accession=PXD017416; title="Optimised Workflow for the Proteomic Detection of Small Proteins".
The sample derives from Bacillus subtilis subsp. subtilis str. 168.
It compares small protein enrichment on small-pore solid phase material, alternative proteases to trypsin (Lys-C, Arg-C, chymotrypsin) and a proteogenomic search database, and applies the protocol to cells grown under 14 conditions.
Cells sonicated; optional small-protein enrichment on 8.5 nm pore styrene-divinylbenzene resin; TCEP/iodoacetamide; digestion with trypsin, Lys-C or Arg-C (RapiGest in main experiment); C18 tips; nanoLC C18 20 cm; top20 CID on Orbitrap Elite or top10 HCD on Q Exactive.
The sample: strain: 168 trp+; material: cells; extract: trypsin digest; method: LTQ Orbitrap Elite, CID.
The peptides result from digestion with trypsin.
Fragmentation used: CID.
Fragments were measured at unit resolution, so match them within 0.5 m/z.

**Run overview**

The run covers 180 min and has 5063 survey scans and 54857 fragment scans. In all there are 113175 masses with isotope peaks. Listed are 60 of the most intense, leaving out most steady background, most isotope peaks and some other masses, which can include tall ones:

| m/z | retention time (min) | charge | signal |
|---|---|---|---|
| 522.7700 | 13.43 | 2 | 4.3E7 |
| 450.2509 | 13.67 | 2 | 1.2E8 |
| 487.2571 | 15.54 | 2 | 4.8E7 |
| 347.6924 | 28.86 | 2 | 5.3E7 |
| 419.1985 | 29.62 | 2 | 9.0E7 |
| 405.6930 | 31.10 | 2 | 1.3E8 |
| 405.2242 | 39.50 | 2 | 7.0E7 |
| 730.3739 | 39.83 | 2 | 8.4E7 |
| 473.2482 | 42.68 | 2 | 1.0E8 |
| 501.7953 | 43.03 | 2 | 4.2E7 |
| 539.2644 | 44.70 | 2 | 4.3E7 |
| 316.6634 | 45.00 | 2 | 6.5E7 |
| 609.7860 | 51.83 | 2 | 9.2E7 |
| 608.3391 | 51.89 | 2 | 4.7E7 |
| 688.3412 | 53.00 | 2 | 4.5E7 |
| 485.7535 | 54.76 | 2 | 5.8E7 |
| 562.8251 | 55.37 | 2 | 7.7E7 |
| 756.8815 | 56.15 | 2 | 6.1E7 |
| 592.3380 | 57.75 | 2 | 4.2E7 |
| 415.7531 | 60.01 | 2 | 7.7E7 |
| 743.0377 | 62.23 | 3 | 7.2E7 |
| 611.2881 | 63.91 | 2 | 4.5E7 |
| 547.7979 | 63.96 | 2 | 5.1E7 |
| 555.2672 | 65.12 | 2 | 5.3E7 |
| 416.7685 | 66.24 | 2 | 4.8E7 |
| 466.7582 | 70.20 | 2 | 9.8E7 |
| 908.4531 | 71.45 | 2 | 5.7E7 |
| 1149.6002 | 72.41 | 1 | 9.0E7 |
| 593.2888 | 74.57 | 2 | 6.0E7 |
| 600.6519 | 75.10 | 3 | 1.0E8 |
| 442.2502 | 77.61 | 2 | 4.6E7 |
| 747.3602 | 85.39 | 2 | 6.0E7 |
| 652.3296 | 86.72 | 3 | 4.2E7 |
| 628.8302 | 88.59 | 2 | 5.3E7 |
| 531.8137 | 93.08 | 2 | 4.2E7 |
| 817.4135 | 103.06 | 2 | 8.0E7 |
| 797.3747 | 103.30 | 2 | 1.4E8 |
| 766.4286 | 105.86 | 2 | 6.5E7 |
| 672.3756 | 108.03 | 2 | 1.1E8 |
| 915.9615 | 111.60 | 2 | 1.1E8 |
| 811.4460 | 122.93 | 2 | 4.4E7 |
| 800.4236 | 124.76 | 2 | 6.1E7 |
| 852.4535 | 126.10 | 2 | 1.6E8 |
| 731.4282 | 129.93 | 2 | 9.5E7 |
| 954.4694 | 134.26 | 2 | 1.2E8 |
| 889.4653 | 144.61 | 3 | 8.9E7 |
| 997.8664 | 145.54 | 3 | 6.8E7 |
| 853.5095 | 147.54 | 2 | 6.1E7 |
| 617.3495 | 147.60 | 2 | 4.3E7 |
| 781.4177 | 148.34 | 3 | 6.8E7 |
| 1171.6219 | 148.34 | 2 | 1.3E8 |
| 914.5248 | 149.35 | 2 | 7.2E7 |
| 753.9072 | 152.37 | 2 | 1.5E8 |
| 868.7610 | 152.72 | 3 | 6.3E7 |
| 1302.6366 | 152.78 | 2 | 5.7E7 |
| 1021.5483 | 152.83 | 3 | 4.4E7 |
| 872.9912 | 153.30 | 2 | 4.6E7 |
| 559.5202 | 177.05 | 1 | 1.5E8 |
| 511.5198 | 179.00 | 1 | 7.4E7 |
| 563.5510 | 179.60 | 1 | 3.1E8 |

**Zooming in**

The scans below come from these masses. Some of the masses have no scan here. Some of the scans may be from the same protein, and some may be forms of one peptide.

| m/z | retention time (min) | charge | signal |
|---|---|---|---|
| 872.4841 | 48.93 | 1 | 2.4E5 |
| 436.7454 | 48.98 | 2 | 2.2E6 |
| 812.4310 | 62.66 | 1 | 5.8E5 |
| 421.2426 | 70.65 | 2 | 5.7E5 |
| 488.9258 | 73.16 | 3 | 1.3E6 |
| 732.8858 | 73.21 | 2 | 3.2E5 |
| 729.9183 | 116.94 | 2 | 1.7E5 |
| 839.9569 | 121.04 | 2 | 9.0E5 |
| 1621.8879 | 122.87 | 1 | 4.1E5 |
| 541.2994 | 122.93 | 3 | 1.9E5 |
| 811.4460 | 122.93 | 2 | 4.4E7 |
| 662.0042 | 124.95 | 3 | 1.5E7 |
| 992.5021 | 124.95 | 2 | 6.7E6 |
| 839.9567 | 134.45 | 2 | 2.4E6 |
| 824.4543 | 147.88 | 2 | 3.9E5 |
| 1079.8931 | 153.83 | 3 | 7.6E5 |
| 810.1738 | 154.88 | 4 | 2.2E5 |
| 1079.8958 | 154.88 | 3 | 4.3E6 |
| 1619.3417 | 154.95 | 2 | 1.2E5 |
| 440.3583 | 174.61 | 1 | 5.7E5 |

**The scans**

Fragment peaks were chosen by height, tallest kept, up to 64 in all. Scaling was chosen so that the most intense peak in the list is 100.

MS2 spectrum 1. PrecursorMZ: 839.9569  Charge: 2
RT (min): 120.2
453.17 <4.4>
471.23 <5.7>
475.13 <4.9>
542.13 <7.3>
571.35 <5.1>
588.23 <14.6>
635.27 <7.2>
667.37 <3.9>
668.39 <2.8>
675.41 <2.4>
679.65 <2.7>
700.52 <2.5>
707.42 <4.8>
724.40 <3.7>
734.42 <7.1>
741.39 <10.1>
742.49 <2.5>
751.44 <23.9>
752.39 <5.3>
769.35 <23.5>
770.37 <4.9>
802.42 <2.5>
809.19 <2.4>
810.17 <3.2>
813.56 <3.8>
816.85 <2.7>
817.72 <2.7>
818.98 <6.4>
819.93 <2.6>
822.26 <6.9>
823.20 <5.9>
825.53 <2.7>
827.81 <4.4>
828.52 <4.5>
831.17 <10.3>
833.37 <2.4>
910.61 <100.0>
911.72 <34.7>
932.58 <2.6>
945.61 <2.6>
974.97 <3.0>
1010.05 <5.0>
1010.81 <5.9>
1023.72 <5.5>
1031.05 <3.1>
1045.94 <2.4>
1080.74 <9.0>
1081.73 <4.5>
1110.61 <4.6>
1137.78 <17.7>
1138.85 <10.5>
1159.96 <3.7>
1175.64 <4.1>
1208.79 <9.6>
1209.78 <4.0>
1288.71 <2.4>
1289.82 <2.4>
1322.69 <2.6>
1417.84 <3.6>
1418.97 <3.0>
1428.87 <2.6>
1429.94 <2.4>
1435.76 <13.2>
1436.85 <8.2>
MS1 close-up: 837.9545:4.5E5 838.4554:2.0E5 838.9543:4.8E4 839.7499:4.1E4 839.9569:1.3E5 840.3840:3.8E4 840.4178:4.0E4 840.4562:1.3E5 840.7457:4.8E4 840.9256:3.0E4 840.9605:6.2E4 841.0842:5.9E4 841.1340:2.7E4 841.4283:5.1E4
Candidate: (+57.02)-YSYAGGIPLETLIPK (0.60); something else (0.40)
From: Malate dehydrogenase (mdh, P49814), if the peptide is right
Matched peaks:
910.61: y8+
911.72: y8+ 13C
751.44: b7-H2O+
769.35: b7+
1137.78: y11+
1435.76: b13+
1138.85: y11+ 13C
831.17: prec-H2O++
741.39: a7+
1208.79: y12+
1080.74: y10+
1436.85: b13+ 13C
471.23: b3+
1023.72: y9+
752.39: b7-H2O+ 13C
770.37: b7+ 13C
1081.73: y10+ 13C
453.17: b3-H2O+
1209.78: y12+ 13C
813.56: y7+
1417.84: b13-H2O+
1418.97: b13-H2O+ 13C
1322.69: b12+
700.52: y6+

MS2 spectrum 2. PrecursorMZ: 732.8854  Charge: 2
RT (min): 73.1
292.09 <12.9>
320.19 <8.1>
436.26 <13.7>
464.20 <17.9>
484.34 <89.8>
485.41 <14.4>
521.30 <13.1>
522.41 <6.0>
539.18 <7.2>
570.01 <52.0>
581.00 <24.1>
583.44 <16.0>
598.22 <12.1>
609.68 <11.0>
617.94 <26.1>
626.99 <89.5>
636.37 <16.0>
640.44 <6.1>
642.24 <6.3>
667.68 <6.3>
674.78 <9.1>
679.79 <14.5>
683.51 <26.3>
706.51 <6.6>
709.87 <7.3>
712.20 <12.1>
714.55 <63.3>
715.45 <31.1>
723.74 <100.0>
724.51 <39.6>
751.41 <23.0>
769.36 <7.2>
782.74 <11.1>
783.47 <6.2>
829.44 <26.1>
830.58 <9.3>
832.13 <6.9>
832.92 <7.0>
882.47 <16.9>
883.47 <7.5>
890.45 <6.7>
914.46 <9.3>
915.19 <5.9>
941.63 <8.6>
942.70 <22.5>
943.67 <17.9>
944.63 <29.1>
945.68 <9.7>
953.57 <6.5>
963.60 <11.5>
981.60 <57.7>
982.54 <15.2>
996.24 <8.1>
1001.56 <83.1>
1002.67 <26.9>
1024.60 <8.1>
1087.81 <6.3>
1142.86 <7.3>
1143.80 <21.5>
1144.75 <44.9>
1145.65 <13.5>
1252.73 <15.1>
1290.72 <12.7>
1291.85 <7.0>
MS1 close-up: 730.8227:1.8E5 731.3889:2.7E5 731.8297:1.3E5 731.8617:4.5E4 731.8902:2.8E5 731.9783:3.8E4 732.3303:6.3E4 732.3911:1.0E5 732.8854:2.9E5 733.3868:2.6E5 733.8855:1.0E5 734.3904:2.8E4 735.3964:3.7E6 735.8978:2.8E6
Candidate: VLGGHGDDMVPLVR (0.99)
From: Malate dehydrogenase (mdh, P49814)
Matched peaks:
723.74: prec-H2O++
484.34: y4+
626.99: y12++
1001.56: y9+
714.55: y6+
981.60: b10+
570.01: y10++
715.45: y6+ 13C
944.63: y8+
1002.67: y9+ 13C
683.51: y13++
829.44: y7+
751.41: b8+
464.20: b5+
882.47: b9+
636.37: b7+
583.44: y5+
982.54: b10+ 13C
1252.73: y12+
485.41: y4+ 13C
436.26: a5+
521.30: b6+
1290.72: b13+
945.68: y8+ 13C
830.58: y7+ 13C
883.47: b9+ 13C
1291.85: b13+ 13C
953.57: a10+
522.41: b6+ 13C

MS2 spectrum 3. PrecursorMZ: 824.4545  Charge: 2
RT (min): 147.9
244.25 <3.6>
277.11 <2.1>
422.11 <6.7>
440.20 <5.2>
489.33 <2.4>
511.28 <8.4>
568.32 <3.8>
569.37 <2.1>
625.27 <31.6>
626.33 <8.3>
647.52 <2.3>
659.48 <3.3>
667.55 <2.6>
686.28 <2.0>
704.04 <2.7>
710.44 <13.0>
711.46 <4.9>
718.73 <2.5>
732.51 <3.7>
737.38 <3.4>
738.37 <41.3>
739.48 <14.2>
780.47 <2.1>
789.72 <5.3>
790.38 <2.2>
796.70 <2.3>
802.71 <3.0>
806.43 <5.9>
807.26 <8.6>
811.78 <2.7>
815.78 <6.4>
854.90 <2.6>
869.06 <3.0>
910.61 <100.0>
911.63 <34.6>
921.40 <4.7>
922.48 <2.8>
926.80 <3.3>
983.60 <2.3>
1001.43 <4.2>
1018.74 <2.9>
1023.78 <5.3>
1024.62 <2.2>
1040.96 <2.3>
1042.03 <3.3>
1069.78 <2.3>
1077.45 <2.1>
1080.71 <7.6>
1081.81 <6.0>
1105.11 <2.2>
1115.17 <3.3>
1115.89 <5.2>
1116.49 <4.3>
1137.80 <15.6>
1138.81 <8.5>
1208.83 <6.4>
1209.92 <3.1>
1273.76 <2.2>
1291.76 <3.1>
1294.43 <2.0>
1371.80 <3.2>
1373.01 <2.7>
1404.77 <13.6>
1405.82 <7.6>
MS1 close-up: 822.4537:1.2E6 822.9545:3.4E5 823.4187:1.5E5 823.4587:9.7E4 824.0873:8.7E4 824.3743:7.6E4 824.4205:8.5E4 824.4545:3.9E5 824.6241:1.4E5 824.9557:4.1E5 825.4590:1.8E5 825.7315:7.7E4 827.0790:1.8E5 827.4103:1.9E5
Candidate: (+26.02)-YSYAGGIPLETLIPK (0.90)
From: Malate dehydrogenase (mdh, P49814)
Matched peaks:
910.61: y8+
738.37: b7+
911.63: y8+ 13C
625.27: b6+
1137.80: y11+
739.48: b7+ 13C
1404.77: b13+
710.44: a7+
1138.81: y11+ 13C
511.28: b4+
626.33: b6+ 13C
1080.71: y10+
1405.82: b13+ 13C
1208.83: y12+
1081.81: y10+ 13C
1023.78: y9+
440.20: b3+
568.32: b5+
244.25: y2+
1371.80: y13+
1291.76: b12+
1209.92: y12+ 13C
1024.62: y9+ 13C
1273.76: b12-H2O+
277.11: b2+
1077.45: b10+

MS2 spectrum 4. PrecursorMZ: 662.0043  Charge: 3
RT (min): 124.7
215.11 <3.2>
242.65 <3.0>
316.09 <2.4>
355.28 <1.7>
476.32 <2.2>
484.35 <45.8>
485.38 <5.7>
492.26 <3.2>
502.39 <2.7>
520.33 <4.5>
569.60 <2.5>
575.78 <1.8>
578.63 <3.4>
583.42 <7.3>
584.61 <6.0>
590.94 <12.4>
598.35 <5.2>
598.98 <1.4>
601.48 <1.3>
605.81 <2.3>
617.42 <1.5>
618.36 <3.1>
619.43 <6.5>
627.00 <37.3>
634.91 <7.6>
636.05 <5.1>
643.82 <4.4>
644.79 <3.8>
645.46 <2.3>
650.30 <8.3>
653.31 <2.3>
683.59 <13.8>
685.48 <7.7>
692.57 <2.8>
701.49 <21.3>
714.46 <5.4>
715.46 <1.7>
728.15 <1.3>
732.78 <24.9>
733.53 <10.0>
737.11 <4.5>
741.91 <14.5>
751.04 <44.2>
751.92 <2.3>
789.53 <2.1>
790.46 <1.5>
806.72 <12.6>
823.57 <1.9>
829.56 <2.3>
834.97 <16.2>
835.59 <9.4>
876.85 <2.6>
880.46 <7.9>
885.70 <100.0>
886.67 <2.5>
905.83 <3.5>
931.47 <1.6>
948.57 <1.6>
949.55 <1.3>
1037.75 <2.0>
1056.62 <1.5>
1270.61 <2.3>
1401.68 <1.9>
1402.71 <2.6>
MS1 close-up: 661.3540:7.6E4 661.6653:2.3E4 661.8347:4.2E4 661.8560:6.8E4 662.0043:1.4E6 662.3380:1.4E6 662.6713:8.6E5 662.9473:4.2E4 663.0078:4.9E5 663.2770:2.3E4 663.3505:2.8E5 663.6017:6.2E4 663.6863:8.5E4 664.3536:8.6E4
Relative to scan 2, the neutral mass is about 519.23 Da heavier. Shared peaks include scan 2's y4+, y5+, y7+, y12++ and y13++. Moved by the same mass: scan 2's b8+ to 1270.61 (b13+ here), b9+ to 1401.68 (b14+ here).
Candidate: DVTGFVLGGHGDDMVPLVR (0.99)
From: Malate dehydrogenase (mdh, P49814)
Matched peaks:
885.70: y17++
484.35: y4+
751.04: b15++
627.00: y12++
732.78: y14++
701.49: b14++
834.97: y16++
741.91: b15-H2O++
683.59: y13++
806.72: y15++
590.94: y17+++
583.42: y5+
619.43: b6+
485.38: y4+ 13C
598.35: y11++
520.33: b5+
578.63: b12++
215.11: b2+
242.65: y4++
316.09: b3+
1270.61: b13+
829.56: y7+
789.53: b8+
1401.68: b14+

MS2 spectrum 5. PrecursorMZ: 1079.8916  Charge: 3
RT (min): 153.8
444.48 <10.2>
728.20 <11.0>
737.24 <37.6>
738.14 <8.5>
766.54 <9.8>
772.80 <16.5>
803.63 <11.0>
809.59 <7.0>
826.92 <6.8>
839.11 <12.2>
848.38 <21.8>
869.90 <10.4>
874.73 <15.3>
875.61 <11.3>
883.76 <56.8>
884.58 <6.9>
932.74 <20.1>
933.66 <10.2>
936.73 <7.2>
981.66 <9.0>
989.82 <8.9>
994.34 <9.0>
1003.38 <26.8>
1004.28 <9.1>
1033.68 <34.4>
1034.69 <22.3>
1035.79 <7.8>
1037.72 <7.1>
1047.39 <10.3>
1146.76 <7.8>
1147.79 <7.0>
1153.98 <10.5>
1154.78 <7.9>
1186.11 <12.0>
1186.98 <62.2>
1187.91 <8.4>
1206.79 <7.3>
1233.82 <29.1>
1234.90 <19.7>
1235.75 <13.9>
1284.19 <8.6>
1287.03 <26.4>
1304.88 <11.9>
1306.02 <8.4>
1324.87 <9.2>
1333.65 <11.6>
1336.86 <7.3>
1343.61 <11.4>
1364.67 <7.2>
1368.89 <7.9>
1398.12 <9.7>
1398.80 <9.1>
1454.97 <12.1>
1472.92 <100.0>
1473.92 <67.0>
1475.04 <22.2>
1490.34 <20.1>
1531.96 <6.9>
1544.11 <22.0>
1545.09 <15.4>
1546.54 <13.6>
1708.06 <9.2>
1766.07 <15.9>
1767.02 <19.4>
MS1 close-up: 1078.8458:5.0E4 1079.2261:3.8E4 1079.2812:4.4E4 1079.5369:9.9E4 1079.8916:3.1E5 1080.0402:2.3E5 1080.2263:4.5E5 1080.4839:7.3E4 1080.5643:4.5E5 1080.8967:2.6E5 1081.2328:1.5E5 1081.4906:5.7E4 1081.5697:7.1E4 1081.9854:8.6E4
Candidate: KGGGEIVNLLGN(+0.98)GSAYYAPAASLTEMVEAILK (0.80); KGGGEIVN(+0.98)LLGNGSAYYAPAASLTEMVEAILK (0.05); something else (0.15)
Positional isomers that this scan does not fully resolve.
From: Malate dehydrogenase (mdh, P49814)
Matched peaks (best match):
1472.92: y14+
1473.92: y14+ 13C
883.76: b18++
737.24: y14++
1033.68: y9+
1233.82: y11+
1003.38: b21++
1034.69: y9+ 13C
1544.11: y15+
848.38: b17++
932.74: y8+
1234.90: y11+ 13C
1767.02: b18+ 13C
772.80: y15++
1766.07: b18+
1545.09: y15+ 13C
874.73: b18-H2O++
1546.54: b31++ or y31-H2O++
839.11: b17-H2O++
1454.97: y14-H2O+
1304.88: y12+
1333.65: b27++
803.63: y7+
1153.98: b24++
444.48: y4+
933.66: y8+ 13C
766.54: b16++
1398.12: b28++
981.66: b10+
994.34: b21-H2O++
1306.02: y12+ 13C
1368.89: b15+
1146.76: y10+
1037.72: b22-H2O++
1147.79: y10+ 13C
1531.96: b16+

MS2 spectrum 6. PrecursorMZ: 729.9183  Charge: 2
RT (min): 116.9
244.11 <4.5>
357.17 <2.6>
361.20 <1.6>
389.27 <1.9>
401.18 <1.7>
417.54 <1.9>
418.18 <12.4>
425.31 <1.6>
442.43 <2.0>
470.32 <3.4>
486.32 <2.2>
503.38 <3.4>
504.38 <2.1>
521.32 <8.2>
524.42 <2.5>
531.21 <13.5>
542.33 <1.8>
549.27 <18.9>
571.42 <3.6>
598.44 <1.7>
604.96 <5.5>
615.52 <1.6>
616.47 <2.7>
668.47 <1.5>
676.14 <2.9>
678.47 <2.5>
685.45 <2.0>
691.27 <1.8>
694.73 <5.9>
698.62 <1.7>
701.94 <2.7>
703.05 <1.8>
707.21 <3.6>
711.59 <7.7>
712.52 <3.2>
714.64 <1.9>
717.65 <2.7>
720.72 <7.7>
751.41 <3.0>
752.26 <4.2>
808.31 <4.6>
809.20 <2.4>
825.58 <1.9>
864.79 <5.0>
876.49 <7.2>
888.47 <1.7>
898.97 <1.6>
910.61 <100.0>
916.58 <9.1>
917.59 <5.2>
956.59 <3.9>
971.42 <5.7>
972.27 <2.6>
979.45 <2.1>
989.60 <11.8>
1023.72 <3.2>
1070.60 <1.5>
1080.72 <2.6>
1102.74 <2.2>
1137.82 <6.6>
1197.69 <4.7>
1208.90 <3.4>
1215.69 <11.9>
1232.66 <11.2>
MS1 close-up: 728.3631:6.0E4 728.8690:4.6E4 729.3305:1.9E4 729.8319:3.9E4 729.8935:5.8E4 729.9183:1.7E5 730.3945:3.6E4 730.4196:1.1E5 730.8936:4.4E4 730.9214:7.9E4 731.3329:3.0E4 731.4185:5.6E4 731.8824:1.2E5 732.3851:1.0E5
Relative to scan 3, this peptide measures about 189.07 Da lighter. The peaks in common include scan 3's y2+, y8+, y9+, y10+, y11+ and y12+. Moved by the same mass: scan 3's b7+ to 549.27 (b6+ here), b10+ to 888.47 (b9+ here), b12+ to 1102.74 (b11+ here), b13+ to 1215.69 (b12+ here).
Candidate: SYAGGIPLETLIPK (0.90)
From: Malate dehydrogenase (mdh, P49814)
Matched peaks:
910.61: y8+
549.27: b6+
531.21: b6-H2O+
418.18: b5-H2O+
1215.69: b12+
989.60: b10+
521.32: a6+
1137.82: y11+
971.42: b10-H2O+
604.96: y12++
1197.69: b12-H2O+
244.11: y2+
571.42: y5+
470.32: y4+
1208.90: y12+
1023.72: y9+
1080.72: y10+
972.27: b10-H2O+ 13C
357.17: y3+
1102.74: b11+
888.47: b9+
361.20: b4-H2O+

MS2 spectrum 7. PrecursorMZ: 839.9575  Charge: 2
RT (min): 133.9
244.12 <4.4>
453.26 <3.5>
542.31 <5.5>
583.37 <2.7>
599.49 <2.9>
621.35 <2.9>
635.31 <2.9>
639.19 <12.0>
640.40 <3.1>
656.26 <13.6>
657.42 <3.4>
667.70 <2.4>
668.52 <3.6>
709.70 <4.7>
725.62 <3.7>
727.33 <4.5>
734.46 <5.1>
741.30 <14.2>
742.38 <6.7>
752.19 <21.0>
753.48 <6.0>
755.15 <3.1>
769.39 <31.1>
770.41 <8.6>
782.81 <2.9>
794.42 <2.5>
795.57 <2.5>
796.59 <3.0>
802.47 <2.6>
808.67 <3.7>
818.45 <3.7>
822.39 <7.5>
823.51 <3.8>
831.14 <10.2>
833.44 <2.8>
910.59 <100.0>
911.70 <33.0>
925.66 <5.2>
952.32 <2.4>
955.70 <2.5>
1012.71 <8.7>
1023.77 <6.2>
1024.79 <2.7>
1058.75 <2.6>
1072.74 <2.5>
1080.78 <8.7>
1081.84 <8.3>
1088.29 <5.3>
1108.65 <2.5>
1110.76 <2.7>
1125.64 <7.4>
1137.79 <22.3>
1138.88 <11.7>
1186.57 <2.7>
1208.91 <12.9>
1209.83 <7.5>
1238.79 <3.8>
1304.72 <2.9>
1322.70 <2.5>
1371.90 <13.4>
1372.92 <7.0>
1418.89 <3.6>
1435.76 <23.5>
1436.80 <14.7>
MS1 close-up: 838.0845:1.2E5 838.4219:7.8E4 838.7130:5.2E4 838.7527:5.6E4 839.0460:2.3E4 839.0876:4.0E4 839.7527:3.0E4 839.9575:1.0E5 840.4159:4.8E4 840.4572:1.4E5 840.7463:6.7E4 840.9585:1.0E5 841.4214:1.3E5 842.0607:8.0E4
Relative to scan 3, this peptide measures about 31.01 Da heavier. Shared peaks include scan 3's y2+, y8+, y9+, y10+, y11+, y12+ and y13+. Moved by the same mass: that scan's b4+ to 542.31, b5+ to 599.49, b6+ to 656.26, b7+ to 769.39, b10+ to 1108.65.
Candidate: (+57.02)-YSYAGGIPLETLIPK (0.70); something else (0.30)
From: Malate dehydrogenase (mdh, P49814), if the peptide is right
Matched peaks:
910.59: y8+
911.70: y8+ 13C
769.39: b7+
1435.76: b13+
1137.79: y11+
1436.80: b13+ 13C
656.26: b6+
1371.90: y13+
1208.91: y12+
1138.88: y11+ 13C
831.14: prec-H2O++
1080.78: y10+
770.41: b7+ 13C
1372.92: y13+ 13C
1023.77: y9+
542.31: b4+
244.12: y2+
657.42: b6+ 13C
796.59: y7-NH3+
599.49: b5+
1304.72: b12-H2O+
1024.79: y9+ 13C
1108.65: b10+
1322.70: b12+

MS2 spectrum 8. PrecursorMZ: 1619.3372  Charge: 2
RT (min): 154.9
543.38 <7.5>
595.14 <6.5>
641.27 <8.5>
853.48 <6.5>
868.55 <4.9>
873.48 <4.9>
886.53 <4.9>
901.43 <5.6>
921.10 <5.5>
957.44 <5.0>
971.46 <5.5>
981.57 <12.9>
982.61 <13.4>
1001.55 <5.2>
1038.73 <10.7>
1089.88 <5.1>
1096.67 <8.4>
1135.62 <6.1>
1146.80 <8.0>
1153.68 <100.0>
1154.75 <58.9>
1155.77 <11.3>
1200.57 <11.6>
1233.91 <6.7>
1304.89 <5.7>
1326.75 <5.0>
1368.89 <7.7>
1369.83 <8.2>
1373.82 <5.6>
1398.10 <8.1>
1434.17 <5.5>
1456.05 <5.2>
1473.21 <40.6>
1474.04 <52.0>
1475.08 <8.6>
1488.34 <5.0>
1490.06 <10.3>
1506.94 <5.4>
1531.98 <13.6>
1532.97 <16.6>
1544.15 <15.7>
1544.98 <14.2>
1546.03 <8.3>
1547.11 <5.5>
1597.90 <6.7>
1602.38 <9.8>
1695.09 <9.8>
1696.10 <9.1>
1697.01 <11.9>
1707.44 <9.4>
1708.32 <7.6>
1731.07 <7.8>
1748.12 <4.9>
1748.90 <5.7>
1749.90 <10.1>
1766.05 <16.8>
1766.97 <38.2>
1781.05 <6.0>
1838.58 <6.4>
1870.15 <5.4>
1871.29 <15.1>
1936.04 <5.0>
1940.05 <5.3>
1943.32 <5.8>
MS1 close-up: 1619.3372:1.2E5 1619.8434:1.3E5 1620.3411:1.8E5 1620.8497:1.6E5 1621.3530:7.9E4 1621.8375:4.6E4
Candidate: KGGGEIVNLLGN(+0.98)GSAYYAPAASLTEMVEAILK (0.98)
From: Malate dehydrogenase (mdh, P49814)
Matched peaks:
1153.68: b12+
1154.75: b12+ 13C
1473.21: y14+
1766.05: b18+
1544.15: y15+
1544.98: y15+ 13C
1531.98: b16+
981.57: b10+
1038.73: b11+
1695.09: b17+
1696.10: b17+ 13C
641.27: b7+
1369.83: b15+ 13C
1398.10: b28++
1146.80: y10+
1368.89: b15+
1233.91: y11+
1135.62: b12-H2O+
1304.89: y12+
971.46: y18++
1870.15: y17+
1456.05: y14-NH3+
1748.12: b18-H2O+
868.55: b9+

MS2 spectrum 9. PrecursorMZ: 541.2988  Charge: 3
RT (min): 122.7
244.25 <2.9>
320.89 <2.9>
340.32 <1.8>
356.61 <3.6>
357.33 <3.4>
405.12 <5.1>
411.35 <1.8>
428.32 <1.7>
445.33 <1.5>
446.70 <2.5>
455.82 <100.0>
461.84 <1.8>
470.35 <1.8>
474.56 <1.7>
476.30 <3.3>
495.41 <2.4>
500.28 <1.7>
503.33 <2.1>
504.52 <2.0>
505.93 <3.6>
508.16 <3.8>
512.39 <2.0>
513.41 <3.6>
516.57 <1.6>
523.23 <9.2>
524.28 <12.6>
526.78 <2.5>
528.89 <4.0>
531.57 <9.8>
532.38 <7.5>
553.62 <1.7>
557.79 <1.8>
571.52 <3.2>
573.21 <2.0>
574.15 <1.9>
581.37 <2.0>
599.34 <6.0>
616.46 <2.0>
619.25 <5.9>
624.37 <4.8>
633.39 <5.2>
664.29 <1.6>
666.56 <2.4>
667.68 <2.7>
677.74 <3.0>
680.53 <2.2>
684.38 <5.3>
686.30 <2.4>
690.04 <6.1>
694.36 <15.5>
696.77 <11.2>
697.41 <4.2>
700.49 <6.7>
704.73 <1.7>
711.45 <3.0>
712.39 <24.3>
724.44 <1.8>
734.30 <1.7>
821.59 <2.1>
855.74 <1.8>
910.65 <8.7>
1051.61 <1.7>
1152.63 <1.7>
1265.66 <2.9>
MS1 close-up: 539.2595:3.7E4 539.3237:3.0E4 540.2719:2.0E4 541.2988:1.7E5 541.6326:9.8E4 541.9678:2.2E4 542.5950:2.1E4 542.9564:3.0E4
Relative to scan 3, the neutral mass is about 26.02 Da lighter. Shared peaks include that scan's y2+ and y8+. Moved by the same mass: that scan's b6+ to 599.34, b7+ to 712.39, b10+ to 1051.61, b12+ to 1265.66.
Candidate: YSYAGGIPLETLIPK (0.99)
From: Malate dehydrogenase (mdh, P49814)
Matched peaks:
455.82: y8++
712.39: b7+
694.36: b7-H2O+
524.28: b5-H2O+
910.65: y8+
700.49: y6+
690.04: b13++
599.34: b6+
633.39: b12++
624.37: b12-H2O++
357.33: y3+
571.52: y5+
1265.66: b12+
244.25: y2+
581.37: b6-H2O+
1152.63: b11+
1051.61: b10+

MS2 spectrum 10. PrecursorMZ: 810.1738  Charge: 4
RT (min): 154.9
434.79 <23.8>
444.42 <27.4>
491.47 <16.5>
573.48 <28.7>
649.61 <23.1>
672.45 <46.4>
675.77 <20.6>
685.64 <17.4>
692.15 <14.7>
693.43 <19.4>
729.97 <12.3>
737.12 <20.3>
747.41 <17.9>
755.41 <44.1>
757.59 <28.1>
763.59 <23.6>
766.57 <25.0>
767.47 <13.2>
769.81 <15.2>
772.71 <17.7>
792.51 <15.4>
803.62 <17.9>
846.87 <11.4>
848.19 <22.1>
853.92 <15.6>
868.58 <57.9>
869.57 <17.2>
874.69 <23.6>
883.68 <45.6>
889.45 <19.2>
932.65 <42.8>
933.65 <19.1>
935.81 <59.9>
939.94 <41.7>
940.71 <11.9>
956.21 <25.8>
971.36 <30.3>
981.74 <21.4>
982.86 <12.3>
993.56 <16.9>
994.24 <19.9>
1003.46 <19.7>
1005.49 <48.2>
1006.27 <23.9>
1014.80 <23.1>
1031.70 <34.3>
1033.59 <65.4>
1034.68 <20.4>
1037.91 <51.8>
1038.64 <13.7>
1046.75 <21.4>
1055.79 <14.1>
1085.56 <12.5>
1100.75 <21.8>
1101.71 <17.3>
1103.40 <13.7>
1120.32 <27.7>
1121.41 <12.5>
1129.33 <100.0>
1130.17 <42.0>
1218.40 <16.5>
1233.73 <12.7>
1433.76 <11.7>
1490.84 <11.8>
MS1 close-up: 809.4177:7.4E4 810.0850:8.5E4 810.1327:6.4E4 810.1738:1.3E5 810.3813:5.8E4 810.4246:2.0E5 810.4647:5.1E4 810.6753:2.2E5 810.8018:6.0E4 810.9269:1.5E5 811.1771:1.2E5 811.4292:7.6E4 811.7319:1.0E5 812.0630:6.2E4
Same neutral mass as scan 8, in a different charge state and at about the same time. Shared peaks include scan 8's b9+, b10+, b11+, y11+ and y18++.
Candidate: KGGGEIVNLLGN(+0.98)GSAYYAPAASLTEMVEAILK (0.85); something else (0.15)
From: Malate dehydrogenase (mdh, P49814)
Matched peaks:
1129.33: y22++
1033.59: y9+
935.81: y17++
868.58: b9+
672.45: y6+
883.68: b18++
755.41: b8+
932.65: y8+
971.36: y18++
573.48: y5+
757.59: b16-H2O++
1120.32: y22-H2O++
444.42: y4+
766.57: b16++
434.79: b9++
874.69: b18-H2O++
1014.80: y19++
649.61: b14++
848.19: b17++
1100.75: y21++
981.74: b10+
1046.75: b22++
1034.68: y9+ 13C
737.12: y14++
994.24: b21-H2O++
933.65: y8+ 13C
803.62: y7+
772.71: y15++
869.57: b9+ 13C
491.47: b10++
1218.40: b25++
853.92: y16++
1038.64: b11+
1103.40: b23++
1233.73: y11+
982.86: b10+ 13C

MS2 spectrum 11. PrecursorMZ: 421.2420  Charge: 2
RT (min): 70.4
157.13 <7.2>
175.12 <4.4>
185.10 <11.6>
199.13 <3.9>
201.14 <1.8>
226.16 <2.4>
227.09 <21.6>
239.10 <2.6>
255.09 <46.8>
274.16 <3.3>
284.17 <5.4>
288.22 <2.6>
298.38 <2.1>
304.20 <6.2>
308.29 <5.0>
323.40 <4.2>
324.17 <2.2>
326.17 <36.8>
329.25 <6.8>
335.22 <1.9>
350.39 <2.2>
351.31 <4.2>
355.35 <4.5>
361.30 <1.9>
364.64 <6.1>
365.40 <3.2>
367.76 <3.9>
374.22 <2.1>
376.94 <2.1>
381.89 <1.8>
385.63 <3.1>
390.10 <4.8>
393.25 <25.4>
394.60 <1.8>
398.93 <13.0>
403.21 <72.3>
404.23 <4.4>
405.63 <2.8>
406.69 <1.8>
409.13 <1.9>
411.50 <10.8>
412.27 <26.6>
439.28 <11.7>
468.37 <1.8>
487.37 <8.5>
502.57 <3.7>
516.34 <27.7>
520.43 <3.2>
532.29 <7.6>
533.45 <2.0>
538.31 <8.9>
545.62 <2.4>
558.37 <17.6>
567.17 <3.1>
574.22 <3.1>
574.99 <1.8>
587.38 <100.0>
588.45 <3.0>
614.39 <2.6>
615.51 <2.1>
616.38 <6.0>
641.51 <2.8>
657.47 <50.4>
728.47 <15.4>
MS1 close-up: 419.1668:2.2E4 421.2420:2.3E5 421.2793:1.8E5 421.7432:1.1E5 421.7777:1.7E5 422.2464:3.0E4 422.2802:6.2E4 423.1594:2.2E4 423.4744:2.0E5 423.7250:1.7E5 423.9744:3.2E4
Candidate: (+26.02)-IDAIVER (0.50); something else (0.50)
From: Malate dehydrogenase (mdh, P49814), if the peptide is right
Matched peaks:
587.38: y5+
403.21: y3+
255.09: b2+
326.17: b3+
516.34: y4+
412.27: prec-H2O++
227.09: a2+
439.28: b4+
538.31: b5+
157.13: y1-H2O+
304.20: y2+
404.23: y3+ 13C
175.12: y1+
588.45: y5+ 13C

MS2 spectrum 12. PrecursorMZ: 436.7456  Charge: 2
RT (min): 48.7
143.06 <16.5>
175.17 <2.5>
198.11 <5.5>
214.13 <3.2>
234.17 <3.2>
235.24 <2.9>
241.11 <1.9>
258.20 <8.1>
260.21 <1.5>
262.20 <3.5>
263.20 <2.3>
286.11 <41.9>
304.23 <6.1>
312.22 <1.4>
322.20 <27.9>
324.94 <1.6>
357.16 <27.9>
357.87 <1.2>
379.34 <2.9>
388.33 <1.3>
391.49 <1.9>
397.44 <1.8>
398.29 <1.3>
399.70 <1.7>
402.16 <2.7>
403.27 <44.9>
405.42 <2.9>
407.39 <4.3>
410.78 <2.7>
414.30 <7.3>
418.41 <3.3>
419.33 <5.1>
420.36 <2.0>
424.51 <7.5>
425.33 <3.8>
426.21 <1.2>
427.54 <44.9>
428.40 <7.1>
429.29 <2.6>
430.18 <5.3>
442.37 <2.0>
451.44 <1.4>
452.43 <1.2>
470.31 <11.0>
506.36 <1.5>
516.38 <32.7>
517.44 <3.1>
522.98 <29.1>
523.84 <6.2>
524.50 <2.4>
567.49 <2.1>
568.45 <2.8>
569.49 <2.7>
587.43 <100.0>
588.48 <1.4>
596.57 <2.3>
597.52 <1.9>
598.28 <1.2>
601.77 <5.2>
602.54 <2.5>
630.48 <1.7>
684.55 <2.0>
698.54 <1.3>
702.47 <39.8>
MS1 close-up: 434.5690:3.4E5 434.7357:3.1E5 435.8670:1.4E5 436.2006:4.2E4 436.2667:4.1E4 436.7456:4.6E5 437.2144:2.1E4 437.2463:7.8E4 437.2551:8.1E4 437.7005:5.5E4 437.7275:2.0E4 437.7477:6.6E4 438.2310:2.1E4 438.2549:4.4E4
Candidate: (+57.02)-IDAIVER (0.85); something else (0.15)
From: Malate dehydrogenase (mdh, P49814)
Matched peaks:
587.43: y5+
403.27: y3+
427.54: prec-H2O++
286.11: b2+
702.47: y6+
516.38: y4+
357.16: b3+
143.06: a1+
470.31: b4+
258.20: a2+
304.23: y2+
517.44: y4+ 13C
175.17: y1+
442.37: a4+
588.48: y5+ 13C

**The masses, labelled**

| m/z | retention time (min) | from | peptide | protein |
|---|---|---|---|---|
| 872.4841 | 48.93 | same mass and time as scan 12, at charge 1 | (+57.02)-IDAIVER | mdh |
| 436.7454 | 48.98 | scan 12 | (+57.02)-IDAIVER | mdh |
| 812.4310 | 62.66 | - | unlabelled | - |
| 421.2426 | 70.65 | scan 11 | (+26.02)-IDAIVER (only a guess) | mdh, if the peptide is right |
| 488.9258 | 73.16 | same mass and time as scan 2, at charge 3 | VLGGHGDDMVPLVR | mdh |
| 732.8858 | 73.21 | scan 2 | VLGGHGDDMVPLVR | mdh |
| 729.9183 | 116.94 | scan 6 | SYAGGIPLETLIPK | mdh |
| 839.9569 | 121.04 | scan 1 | (+57.02)-YSYAGGIPLETLIPK (uncertain) | mdh, if the peptide is right |
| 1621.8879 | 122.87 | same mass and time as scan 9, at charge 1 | YSYAGGIPLETLIPK | mdh |
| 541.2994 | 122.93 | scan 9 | YSYAGGIPLETLIPK | mdh |
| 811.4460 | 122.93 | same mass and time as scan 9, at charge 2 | YSYAGGIPLETLIPK | mdh |
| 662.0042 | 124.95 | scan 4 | DVTGFVLGGHGDDMVPLVR | mdh |
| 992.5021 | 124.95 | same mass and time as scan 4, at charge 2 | DVTGFVLGGHGDDMVPLVR | mdh |
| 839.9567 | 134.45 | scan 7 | (+57.02)-YSYAGGIPLETLIPK (uncertain) | mdh, if the peptide is right |
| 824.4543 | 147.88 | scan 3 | (+26.02)-YSYAGGIPLETLIPK | mdh |
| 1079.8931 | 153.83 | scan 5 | KGGGEIVNLLGN(+0.98)GSAYYAPAASLTEMVEAILK (site uncertain) | mdh |
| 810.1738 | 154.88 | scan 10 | KGGGEIVNLLGN(+0.98)GSAYYAPAASLTEMVEAILK | mdh |
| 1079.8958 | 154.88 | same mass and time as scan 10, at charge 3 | KGGGEIVNLLGN(+0.98)GSAYYAPAASLTEMVEAILK | mdh |
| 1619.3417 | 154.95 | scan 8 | KGGGEIVNLLGN(+0.98)GSAYYAPAASLTEMVEAILK | mdh |
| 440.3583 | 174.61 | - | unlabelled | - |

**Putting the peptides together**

- Scans 2, 3, 4, 5, 6, 8, 9, 10 and 12: 6 peptides of Malate dehydrogenase (mdh, P49814). These scans cover residues 171-204, 207-213 and 216-247 of its 312 residues. Scans 1, 7 and 11 may belong here too.